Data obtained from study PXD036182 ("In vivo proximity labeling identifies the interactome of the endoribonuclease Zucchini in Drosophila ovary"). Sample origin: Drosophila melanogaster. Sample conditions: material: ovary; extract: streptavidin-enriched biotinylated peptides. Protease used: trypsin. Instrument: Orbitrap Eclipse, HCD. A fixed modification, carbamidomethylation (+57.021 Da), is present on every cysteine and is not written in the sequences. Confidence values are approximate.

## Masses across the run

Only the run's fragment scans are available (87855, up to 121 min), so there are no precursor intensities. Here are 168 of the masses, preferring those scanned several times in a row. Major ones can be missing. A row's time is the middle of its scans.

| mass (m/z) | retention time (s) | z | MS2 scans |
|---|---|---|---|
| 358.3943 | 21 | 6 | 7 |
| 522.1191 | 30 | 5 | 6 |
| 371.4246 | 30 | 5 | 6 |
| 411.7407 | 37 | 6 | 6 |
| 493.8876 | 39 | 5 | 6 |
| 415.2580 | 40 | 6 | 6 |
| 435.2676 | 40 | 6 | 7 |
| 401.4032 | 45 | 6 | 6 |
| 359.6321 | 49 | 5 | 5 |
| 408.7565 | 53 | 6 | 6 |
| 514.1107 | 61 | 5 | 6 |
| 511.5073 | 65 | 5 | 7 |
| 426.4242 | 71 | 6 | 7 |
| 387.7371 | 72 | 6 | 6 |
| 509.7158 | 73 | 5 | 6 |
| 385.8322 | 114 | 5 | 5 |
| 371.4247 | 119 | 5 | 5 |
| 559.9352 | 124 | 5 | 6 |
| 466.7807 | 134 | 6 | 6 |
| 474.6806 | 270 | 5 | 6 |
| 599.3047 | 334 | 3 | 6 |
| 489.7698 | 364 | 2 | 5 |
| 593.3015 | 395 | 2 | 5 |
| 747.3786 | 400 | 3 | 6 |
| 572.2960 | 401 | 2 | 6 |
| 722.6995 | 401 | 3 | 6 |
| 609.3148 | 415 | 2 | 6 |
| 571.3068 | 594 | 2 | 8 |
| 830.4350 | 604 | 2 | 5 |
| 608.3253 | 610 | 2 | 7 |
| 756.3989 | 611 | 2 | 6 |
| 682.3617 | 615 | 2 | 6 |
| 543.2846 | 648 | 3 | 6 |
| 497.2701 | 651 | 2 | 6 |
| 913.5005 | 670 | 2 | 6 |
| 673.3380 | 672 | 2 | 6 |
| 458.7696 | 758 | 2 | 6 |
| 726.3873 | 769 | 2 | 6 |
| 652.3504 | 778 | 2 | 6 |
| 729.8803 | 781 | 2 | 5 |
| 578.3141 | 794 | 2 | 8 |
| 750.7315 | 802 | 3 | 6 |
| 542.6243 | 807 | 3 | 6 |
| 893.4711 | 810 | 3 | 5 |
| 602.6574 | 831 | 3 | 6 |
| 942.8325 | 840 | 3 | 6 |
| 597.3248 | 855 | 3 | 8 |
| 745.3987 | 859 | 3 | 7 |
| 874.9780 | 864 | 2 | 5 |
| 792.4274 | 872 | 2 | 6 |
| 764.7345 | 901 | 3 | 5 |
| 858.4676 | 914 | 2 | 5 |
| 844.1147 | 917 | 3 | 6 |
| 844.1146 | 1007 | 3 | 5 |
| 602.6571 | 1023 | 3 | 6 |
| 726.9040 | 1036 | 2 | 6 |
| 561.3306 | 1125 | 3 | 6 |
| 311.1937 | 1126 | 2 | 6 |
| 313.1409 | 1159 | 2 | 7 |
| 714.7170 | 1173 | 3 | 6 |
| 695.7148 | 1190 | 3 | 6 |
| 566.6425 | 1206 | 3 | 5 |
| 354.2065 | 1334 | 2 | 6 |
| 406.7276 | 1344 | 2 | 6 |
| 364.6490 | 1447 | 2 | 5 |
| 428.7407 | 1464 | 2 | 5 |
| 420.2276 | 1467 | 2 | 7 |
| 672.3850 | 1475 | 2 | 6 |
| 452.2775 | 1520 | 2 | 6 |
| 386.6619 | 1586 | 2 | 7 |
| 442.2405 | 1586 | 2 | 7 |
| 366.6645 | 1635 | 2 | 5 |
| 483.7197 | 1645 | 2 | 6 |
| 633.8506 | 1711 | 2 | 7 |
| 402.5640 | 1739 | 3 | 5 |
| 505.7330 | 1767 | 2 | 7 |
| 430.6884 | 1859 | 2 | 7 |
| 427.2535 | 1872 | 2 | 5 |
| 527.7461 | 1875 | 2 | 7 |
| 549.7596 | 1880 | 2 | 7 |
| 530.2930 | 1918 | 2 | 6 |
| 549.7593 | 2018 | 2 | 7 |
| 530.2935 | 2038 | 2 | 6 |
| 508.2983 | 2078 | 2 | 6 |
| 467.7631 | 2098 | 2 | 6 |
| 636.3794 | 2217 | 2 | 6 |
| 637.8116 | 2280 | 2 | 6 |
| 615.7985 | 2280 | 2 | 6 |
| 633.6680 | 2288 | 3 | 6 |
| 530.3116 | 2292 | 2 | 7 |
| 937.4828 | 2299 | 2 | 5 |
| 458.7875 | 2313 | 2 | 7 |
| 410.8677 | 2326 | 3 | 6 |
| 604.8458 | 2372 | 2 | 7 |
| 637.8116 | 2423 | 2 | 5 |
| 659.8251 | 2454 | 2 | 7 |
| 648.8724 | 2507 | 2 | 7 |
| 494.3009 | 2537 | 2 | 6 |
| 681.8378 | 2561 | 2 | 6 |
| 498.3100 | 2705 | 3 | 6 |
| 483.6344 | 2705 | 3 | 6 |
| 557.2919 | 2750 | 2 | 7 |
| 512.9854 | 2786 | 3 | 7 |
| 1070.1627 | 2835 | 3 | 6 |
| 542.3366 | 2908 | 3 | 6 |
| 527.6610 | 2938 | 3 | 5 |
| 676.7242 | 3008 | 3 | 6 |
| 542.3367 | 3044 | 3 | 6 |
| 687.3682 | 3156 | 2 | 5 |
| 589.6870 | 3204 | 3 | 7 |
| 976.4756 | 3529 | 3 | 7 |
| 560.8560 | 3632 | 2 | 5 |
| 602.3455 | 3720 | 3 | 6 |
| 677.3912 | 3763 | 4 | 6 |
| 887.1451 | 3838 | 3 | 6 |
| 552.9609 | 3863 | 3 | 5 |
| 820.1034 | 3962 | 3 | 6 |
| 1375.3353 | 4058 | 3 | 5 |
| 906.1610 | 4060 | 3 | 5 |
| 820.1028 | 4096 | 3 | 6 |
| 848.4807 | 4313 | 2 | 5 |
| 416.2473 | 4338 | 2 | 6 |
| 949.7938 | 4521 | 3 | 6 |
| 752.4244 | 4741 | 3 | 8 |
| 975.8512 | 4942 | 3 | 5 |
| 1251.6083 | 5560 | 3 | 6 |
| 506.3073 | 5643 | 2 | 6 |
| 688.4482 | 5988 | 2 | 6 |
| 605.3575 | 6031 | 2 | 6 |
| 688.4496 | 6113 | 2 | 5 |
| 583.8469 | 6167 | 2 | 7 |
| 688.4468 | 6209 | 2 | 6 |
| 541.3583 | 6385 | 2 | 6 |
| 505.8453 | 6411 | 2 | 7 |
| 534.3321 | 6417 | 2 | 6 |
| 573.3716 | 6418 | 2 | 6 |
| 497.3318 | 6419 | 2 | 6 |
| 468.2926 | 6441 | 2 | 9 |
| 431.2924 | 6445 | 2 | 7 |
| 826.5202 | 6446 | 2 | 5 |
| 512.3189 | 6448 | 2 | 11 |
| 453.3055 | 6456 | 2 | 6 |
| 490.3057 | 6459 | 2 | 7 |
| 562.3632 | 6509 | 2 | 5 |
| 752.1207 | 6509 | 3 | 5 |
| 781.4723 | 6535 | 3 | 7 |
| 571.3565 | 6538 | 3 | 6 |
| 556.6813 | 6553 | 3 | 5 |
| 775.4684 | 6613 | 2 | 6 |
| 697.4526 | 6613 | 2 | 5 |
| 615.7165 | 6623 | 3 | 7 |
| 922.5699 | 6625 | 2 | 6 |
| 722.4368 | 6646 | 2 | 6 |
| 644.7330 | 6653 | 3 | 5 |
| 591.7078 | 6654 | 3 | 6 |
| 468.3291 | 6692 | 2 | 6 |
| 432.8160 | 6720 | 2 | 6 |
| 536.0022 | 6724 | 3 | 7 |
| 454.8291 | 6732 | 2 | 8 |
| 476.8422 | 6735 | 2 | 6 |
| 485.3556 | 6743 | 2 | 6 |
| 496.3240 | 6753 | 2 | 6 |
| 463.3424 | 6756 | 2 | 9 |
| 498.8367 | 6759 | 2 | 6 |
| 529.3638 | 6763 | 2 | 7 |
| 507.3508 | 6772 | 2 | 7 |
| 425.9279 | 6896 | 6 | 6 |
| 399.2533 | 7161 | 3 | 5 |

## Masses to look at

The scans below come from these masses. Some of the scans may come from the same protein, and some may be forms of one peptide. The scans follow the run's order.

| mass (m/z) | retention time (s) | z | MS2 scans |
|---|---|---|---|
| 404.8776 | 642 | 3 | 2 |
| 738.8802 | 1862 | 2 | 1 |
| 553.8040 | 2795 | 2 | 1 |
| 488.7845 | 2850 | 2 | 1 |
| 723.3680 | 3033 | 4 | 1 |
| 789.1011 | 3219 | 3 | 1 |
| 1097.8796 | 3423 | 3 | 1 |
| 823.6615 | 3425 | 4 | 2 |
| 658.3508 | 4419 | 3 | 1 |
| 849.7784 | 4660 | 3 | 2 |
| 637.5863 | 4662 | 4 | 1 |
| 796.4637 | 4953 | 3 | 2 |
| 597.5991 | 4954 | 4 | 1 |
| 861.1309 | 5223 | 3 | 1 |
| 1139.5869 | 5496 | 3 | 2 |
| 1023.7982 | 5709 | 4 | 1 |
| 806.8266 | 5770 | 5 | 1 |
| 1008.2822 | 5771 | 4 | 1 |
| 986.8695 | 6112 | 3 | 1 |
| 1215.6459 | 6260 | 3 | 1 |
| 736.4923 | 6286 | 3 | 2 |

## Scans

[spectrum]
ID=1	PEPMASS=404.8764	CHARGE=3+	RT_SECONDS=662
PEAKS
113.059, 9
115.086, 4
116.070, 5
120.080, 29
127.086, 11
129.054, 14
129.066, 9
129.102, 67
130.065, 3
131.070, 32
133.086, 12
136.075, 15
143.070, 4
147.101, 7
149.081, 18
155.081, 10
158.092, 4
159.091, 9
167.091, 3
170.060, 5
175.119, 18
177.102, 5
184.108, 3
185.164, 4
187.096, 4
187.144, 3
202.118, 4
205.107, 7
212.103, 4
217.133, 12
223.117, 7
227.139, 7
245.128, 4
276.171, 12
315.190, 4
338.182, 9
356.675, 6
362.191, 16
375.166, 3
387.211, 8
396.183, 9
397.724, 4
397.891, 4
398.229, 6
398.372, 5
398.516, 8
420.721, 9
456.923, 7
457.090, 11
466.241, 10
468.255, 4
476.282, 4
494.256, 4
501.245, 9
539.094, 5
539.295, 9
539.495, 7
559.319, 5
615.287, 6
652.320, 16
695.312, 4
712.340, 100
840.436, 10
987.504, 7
Plausible peptides:
- AGPFKPNYYR 99%
Source protein: Adenosylhomocysteinase-like 1 (AhcyL1, Q9VZX9)
Identified fragments: 120.080 imm(F) | 129.066 b2 | 136.075 imm(Y) | 158.092 y1-NH3 | 175.119 y1 | 338.182 y2 | 356.675 y5(2+) | 362.191 y8(3+) | 375.166 internal-PNY | 420.721 y6(2+) | 494.256 y7(2+) | 501.245 y3 | 615.287 y4 | 695.312 y5-NH3 | 712.340 y5 | 840.436 y6 | 987.504 y7

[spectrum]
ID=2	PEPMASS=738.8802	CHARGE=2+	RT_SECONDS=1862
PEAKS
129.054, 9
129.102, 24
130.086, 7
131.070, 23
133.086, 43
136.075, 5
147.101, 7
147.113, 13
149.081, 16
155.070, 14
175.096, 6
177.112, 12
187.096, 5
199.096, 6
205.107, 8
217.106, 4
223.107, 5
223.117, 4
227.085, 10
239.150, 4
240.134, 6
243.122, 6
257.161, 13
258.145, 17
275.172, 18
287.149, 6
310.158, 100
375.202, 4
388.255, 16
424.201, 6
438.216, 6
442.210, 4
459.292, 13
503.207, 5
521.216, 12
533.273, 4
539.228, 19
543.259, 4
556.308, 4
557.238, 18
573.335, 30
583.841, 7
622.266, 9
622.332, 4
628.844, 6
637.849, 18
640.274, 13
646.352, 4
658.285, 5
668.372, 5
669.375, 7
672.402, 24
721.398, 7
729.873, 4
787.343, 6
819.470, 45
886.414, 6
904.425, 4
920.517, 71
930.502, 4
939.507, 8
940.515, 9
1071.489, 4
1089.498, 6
Plausible peptides:
- DSK[+226.0776]TFVNALQK 90%
Source protein: Eukaryotic translation initiation factor 3 subunit E (eIF3e, O77410)
Identified fragments: 129.102 y1-H2O | 130.086 y1-NH3 | 147.113 y1 | 257.161 y2-H2O | 258.145 y2-NH3 | 275.172 y2 | 388.255 y3 | 424.201 internal-SK[+226.0776]-H2O | 442.210 internal-SK[+226.0776] | 459.292 y4 | 539.228 b3-H2O | 543.259 internal-SK[+226.0776]T | 556.308 y5-NH3 | 557.238 b3 | 573.335 y5 | 628.844 y9-H2O(2+) | 637.849 y9(2+) | 640.274 b4-H2O | 658.285 b4 | 672.402 y6 | 729.873 parent-H2O(2+) | 787.343 b5-H2O | 819.470 y7 | 886.414 b6-H2O | 904.425 b6 | 920.517 y8 | 1071.489 b8-H2O | 1089.498 b8

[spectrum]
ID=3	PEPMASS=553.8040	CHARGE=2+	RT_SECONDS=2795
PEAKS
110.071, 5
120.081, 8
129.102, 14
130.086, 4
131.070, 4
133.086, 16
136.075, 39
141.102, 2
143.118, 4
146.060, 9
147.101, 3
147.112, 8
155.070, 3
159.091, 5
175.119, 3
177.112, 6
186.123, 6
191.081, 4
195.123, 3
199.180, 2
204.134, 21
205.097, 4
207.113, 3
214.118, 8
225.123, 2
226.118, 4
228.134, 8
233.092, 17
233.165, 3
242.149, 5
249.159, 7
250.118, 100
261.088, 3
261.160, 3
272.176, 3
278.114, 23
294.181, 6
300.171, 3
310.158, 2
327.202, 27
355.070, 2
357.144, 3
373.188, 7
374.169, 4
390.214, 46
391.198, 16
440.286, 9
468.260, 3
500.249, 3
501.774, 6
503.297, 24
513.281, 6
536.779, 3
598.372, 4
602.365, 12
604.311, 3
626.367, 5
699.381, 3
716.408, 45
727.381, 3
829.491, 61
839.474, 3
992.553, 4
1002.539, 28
Plausible peptides:
- NYLNVLWGK 99%
Source protein: Eukaryotic translation initiation factor 3 subunit E (eIF3e, O77410)
Identified fragments: 129.102 y1-H2O | 130.086 y1-NH3 | 136.075 imm(Y) | 147.112 y1 | 159.091 imm(W) | 186.123 y2-H2O | 204.134 y2 | 214.118 internal-NV | 228.134 internal-LN | 250.118 a2 | 261.088 b2-NH3 | 272.176 internal-LW-CO | 278.114 b2 | 300.171 internal-LW | 327.202 internal-LNV | 373.188 b3-H2O | 374.169 b3-NH3 | 390.214 y3 | 391.198 b3 | 440.286 internal-LNVL | 503.297 y4 | 513.281 internal-NVLW | 602.365 y5 | 604.311 b5 | 699.381 b6-H2O | 716.408 y6 | 829.491 y7 | 992.553 y8

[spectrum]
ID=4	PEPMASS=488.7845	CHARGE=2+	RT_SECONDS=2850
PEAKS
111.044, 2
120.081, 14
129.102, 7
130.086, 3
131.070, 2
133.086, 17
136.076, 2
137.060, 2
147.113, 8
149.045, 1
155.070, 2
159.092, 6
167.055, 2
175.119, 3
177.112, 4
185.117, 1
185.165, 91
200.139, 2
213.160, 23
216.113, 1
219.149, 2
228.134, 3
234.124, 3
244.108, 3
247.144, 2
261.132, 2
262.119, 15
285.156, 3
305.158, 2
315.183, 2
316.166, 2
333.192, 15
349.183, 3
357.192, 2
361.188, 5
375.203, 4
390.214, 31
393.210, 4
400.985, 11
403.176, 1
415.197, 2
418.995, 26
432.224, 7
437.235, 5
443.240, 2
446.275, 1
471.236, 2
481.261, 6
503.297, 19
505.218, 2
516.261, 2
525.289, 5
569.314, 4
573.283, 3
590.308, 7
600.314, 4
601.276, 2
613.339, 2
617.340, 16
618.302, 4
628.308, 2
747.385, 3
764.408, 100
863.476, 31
Plausible peptides:
- IVFNIGWK 99%
Source protein: IP19142p (CG31928, A9UN46)
Identified fragments: 120.081 imm(F) | 129.102 y1-H2O | 130.086 y1-NH3 | 147.113 y1 | 159.092 imm(W) | 185.165 a2 | 200.139 internal-NI-CO | 213.160 b2 | 216.113 internal-GW-CO | 219.149 internal-VF-CO | 228.134 internal-NI | 234.124 internal-FN-CO | 244.108 internal-GW | 247.144 internal-VF | 262.119 internal-FN | 285.156 internal-NIG | 315.183 y2-H2O | 316.166 y2-NH3 | 333.192 y2 | 357.192 internal-IGW | 361.188 internal-VFN | 375.203 internal-FNI | 390.214 y3 | 432.224 internal-FNIG | 471.236 internal-NIGW | 503.297 y4 | 600.314 y5-NH3 | 617.340 y5 | 747.385 y6-NH3 | 764.408 y6 | 863.476 y7

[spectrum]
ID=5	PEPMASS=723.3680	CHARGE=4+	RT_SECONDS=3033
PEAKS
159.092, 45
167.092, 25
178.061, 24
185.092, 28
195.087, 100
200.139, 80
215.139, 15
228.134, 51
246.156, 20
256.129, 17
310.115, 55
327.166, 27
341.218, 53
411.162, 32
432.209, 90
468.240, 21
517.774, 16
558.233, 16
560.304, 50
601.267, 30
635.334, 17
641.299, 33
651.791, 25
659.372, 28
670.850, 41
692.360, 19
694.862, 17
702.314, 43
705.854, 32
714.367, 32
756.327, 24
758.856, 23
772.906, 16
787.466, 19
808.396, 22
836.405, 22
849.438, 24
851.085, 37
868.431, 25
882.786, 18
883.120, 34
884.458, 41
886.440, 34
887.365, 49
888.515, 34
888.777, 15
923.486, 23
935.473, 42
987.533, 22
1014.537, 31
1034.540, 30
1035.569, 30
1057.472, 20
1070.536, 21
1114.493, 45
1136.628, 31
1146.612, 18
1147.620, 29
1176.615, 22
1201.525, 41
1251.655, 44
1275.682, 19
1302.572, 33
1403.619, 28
Plausible peptides:
- NLLPSRQFGYVVLTTSGGIMDHEEAR 99%
Source protein: Small ribosomal subunit protein uS8A (RpS15Aa, P48149) (or a close relative)
Identified fragments: 200.139 a2 | 228.134 b2 | 246.156 y2 | 341.218 b3 | 601.267 y11(2+) | 641.299 y5 | 651.791 y12(2+) | 702.314 y13(2+) | 756.327 y6 | 758.856 y14(2+) | 808.396 y15(2+) | 887.365 y7 | 1057.472 y9 | 1114.493 y10 | 1176.615 b10 | 1201.525 y11 | 1275.682 b11 | 1302.572 y12 | 1403.619 y13

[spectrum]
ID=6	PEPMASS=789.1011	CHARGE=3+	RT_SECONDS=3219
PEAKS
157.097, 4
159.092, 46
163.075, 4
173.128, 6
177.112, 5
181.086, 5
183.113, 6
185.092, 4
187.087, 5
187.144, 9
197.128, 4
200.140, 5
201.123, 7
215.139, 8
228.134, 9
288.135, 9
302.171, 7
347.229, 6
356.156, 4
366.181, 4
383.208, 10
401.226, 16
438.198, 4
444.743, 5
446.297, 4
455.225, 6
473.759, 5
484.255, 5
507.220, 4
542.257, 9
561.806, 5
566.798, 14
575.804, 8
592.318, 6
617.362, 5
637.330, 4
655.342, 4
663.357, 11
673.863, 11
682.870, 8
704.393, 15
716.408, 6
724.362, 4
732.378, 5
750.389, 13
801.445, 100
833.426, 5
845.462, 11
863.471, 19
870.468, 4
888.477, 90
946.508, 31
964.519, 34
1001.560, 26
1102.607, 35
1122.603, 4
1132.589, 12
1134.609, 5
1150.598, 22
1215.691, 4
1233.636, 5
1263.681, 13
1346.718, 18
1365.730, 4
Plausible peptides:
- ININHASITWLTISPSGNVSIK 99%
Source protein: Serine/threonine-protein phosphatase Pgam5, mitochondrial (Pgam5, O46084)
Identified fragments: 157.097 internal-SP-CO | 159.092 imm(W) | 173.128 internal-SI-CO | 183.113 internal-SI-H2O | 185.092 internal-SP | 200.140 a2 | 201.123 internal-SI | 215.139 y4-NH3(2+) | 228.134 b2 | 288.135 internal-TW | 302.171 internal-SIT | 347.229 y3 | 356.156 internal-PSGN | 401.226 y8(2+) | 444.743 y9(2+) | 446.297 y4 | 455.225 internal-PSGNV | 473.759 b9-H2O(2+) | 542.257 internal-PSGNVS | 566.798 b10-H2O(2+) | 575.804 b10(2+) | 592.318 b5 | 617.362 y6 | 663.357 b6 | 673.863 b12-H2O(2+) | 682.870 b12(2+) | 704.393 y7 | 732.378 b7-H2O | 750.389 b7 | 801.445 y8 | 845.462 b8-H2O | 863.471 b8 | 870.468 y9-H2O | 888.477 y9 | 946.508 b9-H2O | 964.519 b9 | 1001.560 y10 | 1102.607 y11 | 1122.603 a10 | 1132.589 b10-H2O | 1150.598 b10 | 1215.691 y12 | 1263.681 b11 | 1346.718 b12-H2O

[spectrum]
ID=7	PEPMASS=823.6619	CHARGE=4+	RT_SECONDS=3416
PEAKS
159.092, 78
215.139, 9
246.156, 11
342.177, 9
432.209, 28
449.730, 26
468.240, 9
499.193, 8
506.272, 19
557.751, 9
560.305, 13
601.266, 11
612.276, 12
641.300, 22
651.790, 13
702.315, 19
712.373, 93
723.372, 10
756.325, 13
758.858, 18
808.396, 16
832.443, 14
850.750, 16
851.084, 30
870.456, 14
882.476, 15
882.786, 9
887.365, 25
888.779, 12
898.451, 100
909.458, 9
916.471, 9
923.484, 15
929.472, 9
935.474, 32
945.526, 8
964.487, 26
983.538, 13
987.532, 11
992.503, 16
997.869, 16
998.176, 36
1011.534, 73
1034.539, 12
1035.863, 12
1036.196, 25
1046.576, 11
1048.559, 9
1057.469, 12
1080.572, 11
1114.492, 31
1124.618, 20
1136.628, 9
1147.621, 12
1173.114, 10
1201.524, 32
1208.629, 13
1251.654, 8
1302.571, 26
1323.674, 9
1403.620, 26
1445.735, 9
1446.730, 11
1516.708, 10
Relative to scan 5, the neutral mass is about 401.18 Da heavier. The peaks in common include that scan's y11, y11(2+), y12, y12(2+), y13, y13(2+), y14(2+) and y15(2+).
Plausible peptides:
- WTNNLLPSRQFGYVVLTTSGGIMDHEEAR 99%
Source protein: Small ribosomal subunit protein uS8A (RpS15Aa, P48149) (or a close relative)
Identified fragments: 159.092 imm(W) | 246.156 y2 | 342.177 internal-NNL | 499.193 b4-NH3 | 557.751 y10(2+) | 601.266 y11(2+) | 612.276 b5-NH3 | 641.300 y5 | 651.790 y12(2+) | 702.315 y13(2+) | 723.372 y26(4+) | 756.325 y6 | 758.858 y14(2+) | 808.396 y15(2+) | 850.750 y23(3+) | 851.084 y23(3+)+i | 887.365 y7 | 1057.469 y9 | 1080.572 b19-H2O(2+) | 1114.492 y10 | 1201.524 y11 | 1302.571 y12 | 1403.620 y13 | 1445.735 y26(2+) | 1516.708 y14

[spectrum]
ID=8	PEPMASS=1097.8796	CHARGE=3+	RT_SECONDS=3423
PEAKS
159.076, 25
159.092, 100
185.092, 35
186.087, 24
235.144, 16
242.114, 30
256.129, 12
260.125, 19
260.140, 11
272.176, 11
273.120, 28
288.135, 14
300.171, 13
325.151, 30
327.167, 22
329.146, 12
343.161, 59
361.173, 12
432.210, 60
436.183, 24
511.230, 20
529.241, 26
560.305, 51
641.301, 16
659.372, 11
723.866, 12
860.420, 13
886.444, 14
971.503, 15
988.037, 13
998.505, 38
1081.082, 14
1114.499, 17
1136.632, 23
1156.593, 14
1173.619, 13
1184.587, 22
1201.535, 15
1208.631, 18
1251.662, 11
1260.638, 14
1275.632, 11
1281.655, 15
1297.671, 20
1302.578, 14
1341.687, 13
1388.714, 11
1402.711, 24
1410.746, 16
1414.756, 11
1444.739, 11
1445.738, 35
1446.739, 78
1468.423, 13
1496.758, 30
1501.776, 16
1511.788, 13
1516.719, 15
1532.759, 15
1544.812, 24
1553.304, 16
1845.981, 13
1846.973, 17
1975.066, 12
Same neutral mass as scan 7, in a different charge state and at about the same time. Shared peaks include scan 7's y5, y10, y11, y12, y14 and y26(2+).
Plausible peptides:
- WTNNLLPSRQFGYVVLTTSGGIMDHEEAR 90%
Source protein: Small ribosomal subunit protein uS8A (RpS15Aa, P48149) (or a close relative)
Identified fragments: 159.092 imm(W) | 260.140 a2 | 288.135 b2 | 529.241 y9(2+) | 641.301 y5 | 1114.499 y10 | 1201.535 y11 | 1275.632 y23(2+) | 1302.578 y12 | 1388.714 y25(2+) | 1445.738 y26(2+) | 1516.719 y14

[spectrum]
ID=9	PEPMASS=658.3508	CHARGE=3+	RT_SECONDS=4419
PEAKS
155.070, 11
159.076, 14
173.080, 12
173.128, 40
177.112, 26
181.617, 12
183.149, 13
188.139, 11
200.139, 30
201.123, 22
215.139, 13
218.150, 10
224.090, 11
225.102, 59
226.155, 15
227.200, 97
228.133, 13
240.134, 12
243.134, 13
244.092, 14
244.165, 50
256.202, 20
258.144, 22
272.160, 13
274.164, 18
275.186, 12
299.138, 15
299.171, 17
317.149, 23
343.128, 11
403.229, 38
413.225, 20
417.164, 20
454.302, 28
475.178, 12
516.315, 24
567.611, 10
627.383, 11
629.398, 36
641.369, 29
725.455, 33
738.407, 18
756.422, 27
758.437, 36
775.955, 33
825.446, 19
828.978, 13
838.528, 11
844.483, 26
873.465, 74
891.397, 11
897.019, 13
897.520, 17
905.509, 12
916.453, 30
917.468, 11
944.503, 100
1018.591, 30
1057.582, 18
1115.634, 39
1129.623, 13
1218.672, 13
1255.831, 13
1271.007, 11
Plausible peptides:
- NIKTVAECLADELINAAK 99%
Source protein: Small ribosomal subunit protein uS7B (RpS5b, Q9VFE4)
Identified fragments: 200.139 a2 | 201.123 y2-NH3 | 218.150 y2 | 228.133 b2 | 272.160 y3-NH3 | 299.171 internal-INA | 403.229 y4 | 516.315 y5 | 627.383 b6 | 629.398 y6 | 738.407 b7-H2O | 756.422 b7 | 758.437 y7 | 873.465 y8 | 916.453 b8 | 944.503 y9 | 1057.582 y10

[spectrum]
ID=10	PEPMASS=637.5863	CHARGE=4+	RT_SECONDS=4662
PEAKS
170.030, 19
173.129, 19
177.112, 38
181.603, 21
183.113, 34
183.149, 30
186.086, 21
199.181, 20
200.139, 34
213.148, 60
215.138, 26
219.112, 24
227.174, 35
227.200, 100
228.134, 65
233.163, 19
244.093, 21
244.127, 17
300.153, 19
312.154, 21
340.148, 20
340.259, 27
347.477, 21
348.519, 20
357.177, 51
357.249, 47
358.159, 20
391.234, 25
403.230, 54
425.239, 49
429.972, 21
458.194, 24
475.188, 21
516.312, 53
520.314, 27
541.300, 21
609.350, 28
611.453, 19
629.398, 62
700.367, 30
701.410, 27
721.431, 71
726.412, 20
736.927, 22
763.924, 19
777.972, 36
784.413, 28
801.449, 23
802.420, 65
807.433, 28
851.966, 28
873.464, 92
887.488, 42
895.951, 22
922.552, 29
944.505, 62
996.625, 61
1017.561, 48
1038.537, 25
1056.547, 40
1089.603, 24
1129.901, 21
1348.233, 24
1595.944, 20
Compared with scan 9, this peptide measures about 574.29 Da heavier. Recurring here: scan 9's y4, y5, y6, y8 and y9. Shifted by that mass: scan 9's b2 to 802.420 (b7 here).
Plausible peptides:
- EAAFRNIKTVAECLADELINAAK 90%
Source protein: Small ribosomal subunit protein uS7B (RpS5b, Q9VFE4)
Identified fragments: 200.139 y2-H2O | 244.127 a3 | 300.153 internal-VAE | 340.148 internal-DEL-H2O | 358.159 internal-DEL | 403.230 y4 | 516.312 y5 | 629.398 y6 | 784.413 b7-H2O | 802.420 b7 | 873.464 y8 | 944.505 y9

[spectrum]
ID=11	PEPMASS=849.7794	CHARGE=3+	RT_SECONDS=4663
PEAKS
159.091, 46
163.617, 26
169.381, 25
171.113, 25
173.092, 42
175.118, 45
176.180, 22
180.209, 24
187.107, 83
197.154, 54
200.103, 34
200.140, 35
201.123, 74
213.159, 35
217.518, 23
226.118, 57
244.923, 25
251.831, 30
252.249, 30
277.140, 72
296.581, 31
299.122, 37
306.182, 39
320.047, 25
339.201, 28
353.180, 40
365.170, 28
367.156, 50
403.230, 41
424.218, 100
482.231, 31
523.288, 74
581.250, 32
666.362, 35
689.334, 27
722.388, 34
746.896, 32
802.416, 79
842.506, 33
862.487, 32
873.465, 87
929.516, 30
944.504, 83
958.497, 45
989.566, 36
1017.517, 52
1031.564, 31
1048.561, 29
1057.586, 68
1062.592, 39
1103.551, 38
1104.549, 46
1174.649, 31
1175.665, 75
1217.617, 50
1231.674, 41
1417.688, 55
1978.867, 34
The same neutral mass as scan 10, at another charge and at about the same time. Recurring here: that scan's b7, y4, y8 and y9.
Plausible peptides:
- EAAFRNIKTVAECLADELINAAK 90%
Source protein: Small ribosomal subunit protein uS7B (RpS5b, Q9VFE4)
Identified fragments: 173.092 a2 | 200.140 y2-H2O | 201.123 y2-NH3 | 403.230 y4 | 689.334 b6 | 802.416 b7 | 873.465 y8 | 944.504 y9 | 1031.564 b9 | 1057.586 y10 | 1217.617 y11 | 1417.688 y13

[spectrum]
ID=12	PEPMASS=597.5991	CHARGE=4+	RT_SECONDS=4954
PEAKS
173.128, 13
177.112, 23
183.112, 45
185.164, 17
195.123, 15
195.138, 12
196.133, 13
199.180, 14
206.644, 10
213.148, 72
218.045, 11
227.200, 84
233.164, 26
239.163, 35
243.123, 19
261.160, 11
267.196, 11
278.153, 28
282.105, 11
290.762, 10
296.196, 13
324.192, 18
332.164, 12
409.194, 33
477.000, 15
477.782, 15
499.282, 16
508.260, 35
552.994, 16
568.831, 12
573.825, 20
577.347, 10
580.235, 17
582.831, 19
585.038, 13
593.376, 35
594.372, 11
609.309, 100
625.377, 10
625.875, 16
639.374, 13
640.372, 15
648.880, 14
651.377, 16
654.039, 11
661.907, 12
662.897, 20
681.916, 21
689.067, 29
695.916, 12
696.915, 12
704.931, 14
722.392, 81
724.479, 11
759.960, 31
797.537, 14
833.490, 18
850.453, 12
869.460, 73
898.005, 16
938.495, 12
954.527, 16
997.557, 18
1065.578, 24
Plausible peptides:
- [-17.0265]-QVLLRPCSKVIIKFLTVMMK 99%
Source protein: Small ribosomal subunit protein uS8A (RpS15Aa, P48149) (or a close relative)
Identified fragments: 183.112 a2 | 233.164 internal-FL-CO | 261.160 internal-FL | 278.153 y2 | 296.196 a3 | 324.192 b3 | 332.164 internal-TVM | 409.194 y3 | 499.282 y8(2+) | 508.260 y4 | 573.825 b10-H2O(2+) | 582.831 b10(2+) | 593.376 b5 | 609.309 y5 | 639.374 b11(2+) | 695.916 b12(2+) | 722.392 y6 | 759.960 b13(2+) | 833.490 b14(2+) | 850.453 b7 | 869.460 y7 | 898.005 y15(2+) | 997.557 y8 | 1065.578 b9

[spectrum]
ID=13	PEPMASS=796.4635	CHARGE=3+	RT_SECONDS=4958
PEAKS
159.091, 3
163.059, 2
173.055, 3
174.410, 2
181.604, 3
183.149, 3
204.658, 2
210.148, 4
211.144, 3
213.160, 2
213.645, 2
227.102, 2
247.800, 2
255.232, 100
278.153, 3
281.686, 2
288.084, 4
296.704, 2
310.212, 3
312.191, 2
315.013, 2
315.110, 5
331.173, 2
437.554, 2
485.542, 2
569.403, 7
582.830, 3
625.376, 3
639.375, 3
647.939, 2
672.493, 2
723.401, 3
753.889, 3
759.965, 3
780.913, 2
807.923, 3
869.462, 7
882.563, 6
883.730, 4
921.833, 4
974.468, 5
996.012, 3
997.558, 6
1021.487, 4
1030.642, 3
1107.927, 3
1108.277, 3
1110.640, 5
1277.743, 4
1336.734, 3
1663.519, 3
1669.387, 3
Same neutral mass as scan 12, at another charge and at about the same time. Shared peaks include scan 12's b10(2+), b11(2+), b13(2+), y2, y7 and y8.
Plausible peptides:
- [-17.0265]-QVLLRPCSKVIIKFLTVMMK 90%
Source protein: Small ribosomal subunit protein uS8A (RpS15Aa, P48149) (or a close relative)
Identified fragments: 278.153 y2 | 582.830 b10(2+) | 639.375 b11(2+) | 759.965 b13(2+) | 869.462 y7 | 997.558 y8 | 1110.640 y9 | 1277.743 b11

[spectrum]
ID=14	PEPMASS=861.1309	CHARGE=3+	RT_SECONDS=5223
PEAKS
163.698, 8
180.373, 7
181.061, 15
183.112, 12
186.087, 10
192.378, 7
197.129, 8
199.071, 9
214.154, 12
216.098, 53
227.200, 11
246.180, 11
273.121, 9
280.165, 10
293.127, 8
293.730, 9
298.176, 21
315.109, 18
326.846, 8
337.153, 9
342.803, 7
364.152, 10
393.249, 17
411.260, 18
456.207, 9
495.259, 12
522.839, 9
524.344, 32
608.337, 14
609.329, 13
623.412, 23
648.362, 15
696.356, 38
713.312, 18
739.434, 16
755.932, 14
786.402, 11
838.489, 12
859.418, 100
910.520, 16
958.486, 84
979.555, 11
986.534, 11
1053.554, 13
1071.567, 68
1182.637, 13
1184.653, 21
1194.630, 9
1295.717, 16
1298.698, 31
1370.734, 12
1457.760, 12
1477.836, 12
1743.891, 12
Plausible peptides:
- SQPVTLLVDTASANLLVYSSEFVK 99%
Source protein: IP19142p (CG31928, A9UN46)
Identified fragments: 186.087 internal-AN | 197.129 y3(2+) | 199.071 b2-NH3 | 216.098 b2 | 246.180 y2 | 273.121 internal-SAN | 280.165 internal-PVT-H2O | 298.176 internal-PVT | 364.152 internal-SEF | 393.249 y3 | 411.260 internal-PVTL | 495.259 b5-H2O | 524.344 internal-PVTLL | 608.337 b6-H2O | 609.329 y5 | 623.412 internal-PVTLLV | 696.356 y6 | 739.434 b7 | 859.418 y7 | 958.486 y8 | 1053.554 y9-H2O | 1071.567 y9 | 1184.653 y10 | 1194.630 b12-H2O | 1298.698 y11 | 1743.891 y16

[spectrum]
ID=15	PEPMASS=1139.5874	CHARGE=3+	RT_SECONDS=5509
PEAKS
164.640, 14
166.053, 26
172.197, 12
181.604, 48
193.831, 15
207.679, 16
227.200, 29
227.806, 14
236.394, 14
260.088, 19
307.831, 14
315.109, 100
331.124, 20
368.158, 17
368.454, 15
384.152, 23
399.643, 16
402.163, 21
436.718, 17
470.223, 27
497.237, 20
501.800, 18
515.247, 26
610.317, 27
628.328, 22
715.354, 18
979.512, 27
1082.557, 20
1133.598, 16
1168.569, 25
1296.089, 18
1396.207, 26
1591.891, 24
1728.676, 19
Plausible peptides: unknown

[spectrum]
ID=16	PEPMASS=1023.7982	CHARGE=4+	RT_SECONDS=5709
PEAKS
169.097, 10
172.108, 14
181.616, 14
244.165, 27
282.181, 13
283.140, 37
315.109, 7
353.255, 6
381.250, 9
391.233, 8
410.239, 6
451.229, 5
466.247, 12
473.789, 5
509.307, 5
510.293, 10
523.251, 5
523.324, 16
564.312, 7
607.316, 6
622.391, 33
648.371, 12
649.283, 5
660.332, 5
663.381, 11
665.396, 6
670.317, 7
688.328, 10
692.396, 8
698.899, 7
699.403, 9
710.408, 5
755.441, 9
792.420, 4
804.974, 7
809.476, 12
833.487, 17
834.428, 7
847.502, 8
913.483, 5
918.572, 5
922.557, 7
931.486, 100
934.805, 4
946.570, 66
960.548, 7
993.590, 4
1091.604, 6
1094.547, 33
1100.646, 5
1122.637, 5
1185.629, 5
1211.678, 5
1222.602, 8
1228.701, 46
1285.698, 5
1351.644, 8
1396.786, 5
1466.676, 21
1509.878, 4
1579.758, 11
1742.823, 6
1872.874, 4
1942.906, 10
Plausible peptides:
- VPAIQLPNLPGQPALVESLVIAEYLDEQYPGEGSLFPK 99%
Source protein: LD27185p (GstO2, Q7K206)
Identified fragments: 169.097 internal-PA | 244.165 y2 | 282.181 internal-PAI | 283.140 internal-PGQ | 353.255 a4 | 381.250 b4 | 391.233 y3 | 410.239 internal-PAIQ | 451.229 internal-PGQPA | 466.247 y9(2+) | 509.307 b5 | 510.293 internal-PALVE | 523.324 internal-PAIQL | 564.312 internal-PGQPAL | 607.316 internal-PNLPGQ | 622.391 b6 | 648.371 y6 | 833.487 b8 | 834.428 y8 | 913.483 y9-H2O | 918.572 a9 | 931.486 y9 | 946.570 b9 | 1094.547 y10 | 1100.646 b11 | 1211.678 b12-NH3 | 1222.602 y11 | 1228.701 b12 | 1351.644 y12 | 1396.786 b14 | 1466.676 y13 | 1509.878 b15 | 1579.758 y14 | 1742.823 y15 | 1942.906 y17

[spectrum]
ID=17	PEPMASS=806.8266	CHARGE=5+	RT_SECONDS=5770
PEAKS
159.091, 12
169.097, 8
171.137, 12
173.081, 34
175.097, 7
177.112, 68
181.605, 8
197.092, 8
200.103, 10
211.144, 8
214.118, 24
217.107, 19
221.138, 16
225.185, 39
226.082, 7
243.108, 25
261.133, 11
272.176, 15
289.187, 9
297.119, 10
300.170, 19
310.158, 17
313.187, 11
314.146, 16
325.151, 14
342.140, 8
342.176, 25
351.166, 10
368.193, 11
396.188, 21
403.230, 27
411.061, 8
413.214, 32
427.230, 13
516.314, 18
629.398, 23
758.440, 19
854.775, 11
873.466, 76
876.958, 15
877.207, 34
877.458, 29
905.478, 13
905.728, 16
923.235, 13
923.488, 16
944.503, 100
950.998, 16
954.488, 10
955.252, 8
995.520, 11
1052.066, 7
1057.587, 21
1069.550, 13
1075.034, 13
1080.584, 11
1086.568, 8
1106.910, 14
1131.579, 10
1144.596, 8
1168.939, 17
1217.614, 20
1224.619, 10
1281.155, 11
Against scan 11, the neutral mass is about 1482.78 Da heavier. Recurring here: scan 11's y4, y8, y9, y10 and y11.
Plausible peptides:
- VNQAIWLICTGAREAAFRNIKTVAECLADELINAAK 90%
Source protein: Small ribosomal subunit protein uS7B (RpS5b, Q9VFE4)
Identified fragments: 159.091 imm(W) | 197.092 b2-NH3 | 200.103 internal-QA | 214.118 b2 | 243.108 internal-NQ | 272.176 internal-IW-CO | 289.187 y3 | 300.170 internal-IW | 313.187 internal-QAI | 314.146 internal-NQA | 325.151 b3-NH3 | 342.176 b3 | 396.188 b4-NH3 | 403.230 y4 | 413.214 b4 | 427.230 internal-NQAI | 516.314 y5 | 629.398 y6 | 758.440 y7 | 873.466 y8 | 944.503 y9 | 1057.587 y10 | 1086.568 b19(2+) | 1106.910 y30(3+) | 1168.939 y31(3+) | 1217.614 y11

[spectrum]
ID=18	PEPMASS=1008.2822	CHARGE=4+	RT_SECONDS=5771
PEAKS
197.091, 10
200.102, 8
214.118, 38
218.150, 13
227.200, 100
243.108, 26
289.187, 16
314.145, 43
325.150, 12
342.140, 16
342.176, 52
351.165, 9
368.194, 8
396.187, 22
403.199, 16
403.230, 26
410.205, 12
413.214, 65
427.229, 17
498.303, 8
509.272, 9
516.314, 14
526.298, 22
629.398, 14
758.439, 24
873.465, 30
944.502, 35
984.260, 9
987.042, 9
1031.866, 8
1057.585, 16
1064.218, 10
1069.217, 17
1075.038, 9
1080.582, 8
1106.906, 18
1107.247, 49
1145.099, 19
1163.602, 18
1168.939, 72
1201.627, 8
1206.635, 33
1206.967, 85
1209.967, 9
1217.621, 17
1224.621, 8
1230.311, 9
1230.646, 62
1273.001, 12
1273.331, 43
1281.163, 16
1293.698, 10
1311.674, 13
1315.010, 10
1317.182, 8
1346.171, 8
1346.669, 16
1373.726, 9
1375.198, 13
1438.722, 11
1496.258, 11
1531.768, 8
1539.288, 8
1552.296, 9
The same neutral mass as scan 17, at another charge and at about the same time. Recurring here: that scan's y6, y7, y8, y9, y10, y11, y30(3+) and y31(3+).
Plausible peptides:
- VNQAIWLICTGAREAAFRNIKTVAECLADELINAAK 90%
Source protein: Small ribosomal subunit protein uS7B (RpS5b, Q9VFE4)
Identified fragments: 197.091 b2-NH3 | 200.102 internal-QA | 214.118 b2 | 218.150 y2 | 243.108 internal-NQ | 289.187 y3 | 314.145 internal-NQA | 325.150 b3-NH3 | 342.176 b3 | 396.187 b4-NH3 | 403.230 y4 | 413.214 b4 | 427.229 internal-NQAI | 498.303 a5 | 509.272 b5-NH3 | 516.314 y5 | 526.298 b5 | 629.398 y6 | 758.439 y7 | 873.465 y8 | 944.502 y9 | 1057.585 y10 | 1069.217 y29(3+) | 1106.906 y30(3+) | 1107.247 y30(3+)+i | 1168.939 y31(3+) | 1206.635 y32(3+) | 1206.967 y32(3+)+i | 1209.967 b32(3+) | 1217.621 y11 | 1230.311 y33(3+) | 1273.001 y34(3+) | 1273.331 y34(3+)+i | 1346.669 y12

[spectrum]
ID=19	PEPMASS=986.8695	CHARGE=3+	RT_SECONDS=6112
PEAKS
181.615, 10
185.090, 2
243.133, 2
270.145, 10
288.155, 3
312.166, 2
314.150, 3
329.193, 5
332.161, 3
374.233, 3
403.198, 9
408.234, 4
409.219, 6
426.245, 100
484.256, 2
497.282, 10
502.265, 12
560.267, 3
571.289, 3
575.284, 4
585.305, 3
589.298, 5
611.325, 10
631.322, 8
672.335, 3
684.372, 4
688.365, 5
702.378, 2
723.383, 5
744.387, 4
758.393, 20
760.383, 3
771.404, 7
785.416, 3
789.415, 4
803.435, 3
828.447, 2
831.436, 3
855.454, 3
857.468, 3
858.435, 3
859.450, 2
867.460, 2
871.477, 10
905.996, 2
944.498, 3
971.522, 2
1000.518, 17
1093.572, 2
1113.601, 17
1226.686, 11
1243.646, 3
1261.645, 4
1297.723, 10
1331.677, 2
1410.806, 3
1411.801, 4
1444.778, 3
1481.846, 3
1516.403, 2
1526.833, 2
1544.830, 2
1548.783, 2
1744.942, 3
Plausible peptides:
- SSIPSFAVSITSATQALALIELFNAPPGR 99%
Source protein: Adenosylhomocysteinase-like 1 (AhcyL1, Q9VZX9)
Identified fragments: 185.090 internal-PS | 243.133 internal-IE | 270.145 b3-H2O | 288.155 b3 | 312.166 y3-NH3 | 314.150 internal-PSF-H2O | 329.193 y3 | 332.161 internal-PSF | 403.198 internal-PSFA | 408.234 y4-H2O | 409.219 y4-NH3 | 426.245 y4 | 497.282 y5 | 502.265 internal-PSFAV | 589.298 internal-PSFAVS | 611.325 y6 | 672.335 b7-H2O | 758.393 y7 | 771.404 b8-H2O | 789.415 b8 | 858.435 b9-H2O | 871.477 y8 | 971.522 b10-H2O | 1000.518 y9 | 1113.601 y10 | 1226.686 y11 | 1297.723 y12 | 1331.677 b14-H2O | 1410.806 y13 | 1411.801 y13+i | 1481.846 y14 | 1548.783 b16

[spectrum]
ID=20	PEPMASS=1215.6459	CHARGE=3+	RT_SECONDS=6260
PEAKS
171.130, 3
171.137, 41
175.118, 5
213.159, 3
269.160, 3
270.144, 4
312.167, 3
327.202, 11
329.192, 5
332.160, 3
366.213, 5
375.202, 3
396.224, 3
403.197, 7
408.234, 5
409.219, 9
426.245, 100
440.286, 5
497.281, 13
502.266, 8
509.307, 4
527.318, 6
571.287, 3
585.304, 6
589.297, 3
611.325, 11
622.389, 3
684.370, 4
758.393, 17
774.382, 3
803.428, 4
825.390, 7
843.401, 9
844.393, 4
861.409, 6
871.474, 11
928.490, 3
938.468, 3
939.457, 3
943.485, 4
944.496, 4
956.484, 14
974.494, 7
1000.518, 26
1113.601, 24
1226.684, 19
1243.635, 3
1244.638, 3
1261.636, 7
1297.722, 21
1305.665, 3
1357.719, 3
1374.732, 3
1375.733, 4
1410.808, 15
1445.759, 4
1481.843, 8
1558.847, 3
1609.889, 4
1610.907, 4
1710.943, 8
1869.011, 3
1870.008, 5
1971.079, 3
Against scan 19, this peptide measures about 686.33 Da heavier. Shared peaks include that scan's y7, y8, y9, y10, y11, y12, y13 and y14. Moved by the same mass: scan 19's b3 to 974.494 (b9 here).
Plausible peptides:
- LVNLSCSSIPSFAVSITSATQALALIELFNAPPGR 99%
Source protein: Adenosylhomocysteinase-like 1 (AhcyL1, Q9VZX9)
Identified fragments: 175.118 y1 | 213.159 b2 | 312.167 y3-NH3 | 327.202 b3 | 329.192 y3 | 332.160 internal-PSF | 375.202 internal-LFN | 403.197 internal-PSFA | 408.234 y4-H2O | 409.219 y4-NH3 | 426.245 y4 | 440.286 b4 | 497.281 y5 | 502.266 internal-PSFAV | 509.307 b5-H2O | 527.318 b5 | 589.297 internal-PSFAVS | 611.325 y6 | 758.393 y7 | 774.382 b7 | 843.401 b8-H2O | 861.409 b8 | 871.474 y8 | 956.484 b9-H2O | 974.494 b9 | 1000.518 y9 | 1113.601 y10 | 1226.684 y11 | 1297.722 y12 | 1410.808 y13 | 1481.843 y14 | 1609.889 y15 | 1710.943 y16 | 1869.011 y18 | 1870.008 y18+i

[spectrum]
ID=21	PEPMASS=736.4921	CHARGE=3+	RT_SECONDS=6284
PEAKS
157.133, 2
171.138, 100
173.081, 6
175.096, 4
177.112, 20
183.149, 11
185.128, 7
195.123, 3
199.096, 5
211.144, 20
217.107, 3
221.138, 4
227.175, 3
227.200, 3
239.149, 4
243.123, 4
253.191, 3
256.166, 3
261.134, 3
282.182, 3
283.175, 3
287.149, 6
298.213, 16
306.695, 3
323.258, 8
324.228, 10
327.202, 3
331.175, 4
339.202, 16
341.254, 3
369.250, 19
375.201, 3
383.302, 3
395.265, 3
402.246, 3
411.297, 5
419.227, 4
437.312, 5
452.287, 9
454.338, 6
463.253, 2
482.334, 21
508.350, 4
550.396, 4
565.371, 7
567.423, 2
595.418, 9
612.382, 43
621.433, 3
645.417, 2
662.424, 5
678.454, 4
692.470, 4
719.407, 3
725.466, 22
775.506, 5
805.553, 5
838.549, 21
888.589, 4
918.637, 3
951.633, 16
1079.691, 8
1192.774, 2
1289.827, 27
Plausible peptides:
- LALLAIPLIPLQLILPLAVGR 99%
Source protein: Uncharacterized protein, isoform C (Dmel\CG9706, A0A4D6K3L8)
Identified fragments: 157.133 a2 | 185.128 b2 | 282.182 internal-AIP | 298.213 b3 | 306.695 y6(2+) | 324.228 internal-IPL | 339.202 internal-PLQ | 369.250 internal-ALLA | 383.302 a4 | 395.265 internal-LAIP | 402.246 y4 | 411.297 b4 | 437.312 internal-IPLI | 452.287 internal-IPLQ | 454.338 a5 | 482.334 b5 | 565.371 internal-PLQLI | 567.423 a6 | 595.418 b6 | 612.382 y6 | 645.417 y12(2+) | 662.424 internal-PLIPLQ | 678.454 internal-PLQLIL | 692.470 b7 | 725.466 y7 | 805.553 b8 | 838.549 y8 | 918.637 b9 | 951.633 y9 | 1079.691 y10 | 1192.774 y11 | 1289.827 y12

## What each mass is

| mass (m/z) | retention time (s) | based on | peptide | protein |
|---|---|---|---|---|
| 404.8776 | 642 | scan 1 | AGPFKPNYYR | AhcyL1 |
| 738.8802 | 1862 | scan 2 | DSK[+226.0776]TFVNALQK | eIF3e |
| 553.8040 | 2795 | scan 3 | NYLNVLWGK | eIF3e |
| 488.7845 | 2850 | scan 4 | IVFNIGWK | IP19142p (A9UN46) |
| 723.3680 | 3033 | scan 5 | NLLPSRQFGYVVLTTSGGIMDHEEAR | RpS15Aa (or a close relative) |
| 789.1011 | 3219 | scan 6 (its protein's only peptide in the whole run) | ININHASITWLTISPSGNVSIK | Pgam5 (rests on one peptide) |
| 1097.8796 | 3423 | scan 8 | WTNNLLPSRQFGYVVLTTSGGIMDHEEAR | RpS15Aa (or a close relative) |
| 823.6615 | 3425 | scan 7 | WTNNLLPSRQFGYVVLTTSGGIMDHEEAR | RpS15Aa (or a close relative) |
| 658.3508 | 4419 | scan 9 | NIKTVAECLADELINAAK | RpS5b |
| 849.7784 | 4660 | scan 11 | EAAFRNIKTVAECLADELINAAK | RpS5b |
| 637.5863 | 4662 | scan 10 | EAAFRNIKTVAECLADELINAAK | RpS5b |
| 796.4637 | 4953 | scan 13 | [-17.0265]-QVLLRPCSKVIIKFLTVMMK | RpS15Aa (or a close relative) |
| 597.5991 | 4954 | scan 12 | [-17.0265]-QVLLRPCSKVIIKFLTVMMK | RpS15Aa (or a close relative) |
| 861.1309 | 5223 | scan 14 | SQPVTLLVDTASANLLVYSSEFVK | IP19142p (A9UN46) |
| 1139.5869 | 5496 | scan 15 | unknown | - |
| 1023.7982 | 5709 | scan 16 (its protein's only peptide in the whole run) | VPAIQLPNLPGQPALVESLVIAEYLDEQYPGEGSLFPK | GstO2 (rests on one peptide) |
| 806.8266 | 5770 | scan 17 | VNQAIWLICTGAREAAFRNIKTVAECLADELINAAK | RpS5b |
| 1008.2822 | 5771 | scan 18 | VNQAIWLICTGAREAAFRNIKTVAECLADELINAAK | RpS5b |
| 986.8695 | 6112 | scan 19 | SSIPSFAVSITSATQALALIELFNAPPGR | AhcyL1 |
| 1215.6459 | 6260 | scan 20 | LVNLSCSSIPSFAVSITSATQALALIELFNAPPGR | AhcyL1 |
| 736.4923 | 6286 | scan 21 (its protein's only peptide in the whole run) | LALLAIPLIPLQLILPLAVGR | Uncharacterized protein, isoform C (A0A4D6K3L8) (rests on one peptide) |

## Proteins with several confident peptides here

- Scans 1, 19 and 20: 3 peptides of Adenosylhomocysteinase-like 1 (AhcyL1, Q9VZX9). These scans cover residues 433-467 and 511-520 of its 521 residues.
- Scans 2 and 3: 2 peptides of Eukaryotic translation initiation factor 3 subunit E (eIF3e, O77410). These scans cover residues 107-117 and 162-170 of its 435 residues.
- Scans 4 and 14: 2 peptides of IP19142p (CG31928, A9UN46). These scans cover residues 103-126 and 341-348 of its 418 residues.
- Scans 5, 7, 8, 12 and 13: 3 peptides of Small ribosomal subunit protein uS8A (RpS15Aa, P48149). These scans cover residues 24-43 and 89-117 of its 130 residues. Each could also come from a close relative.
- Scans 9, 10, 11, 17 and 18: 3 peptides of Small ribosomal subunit protein uS7B (RpS5b, Q9VFE4). These scans cover residues 173-208 of its 230 residues.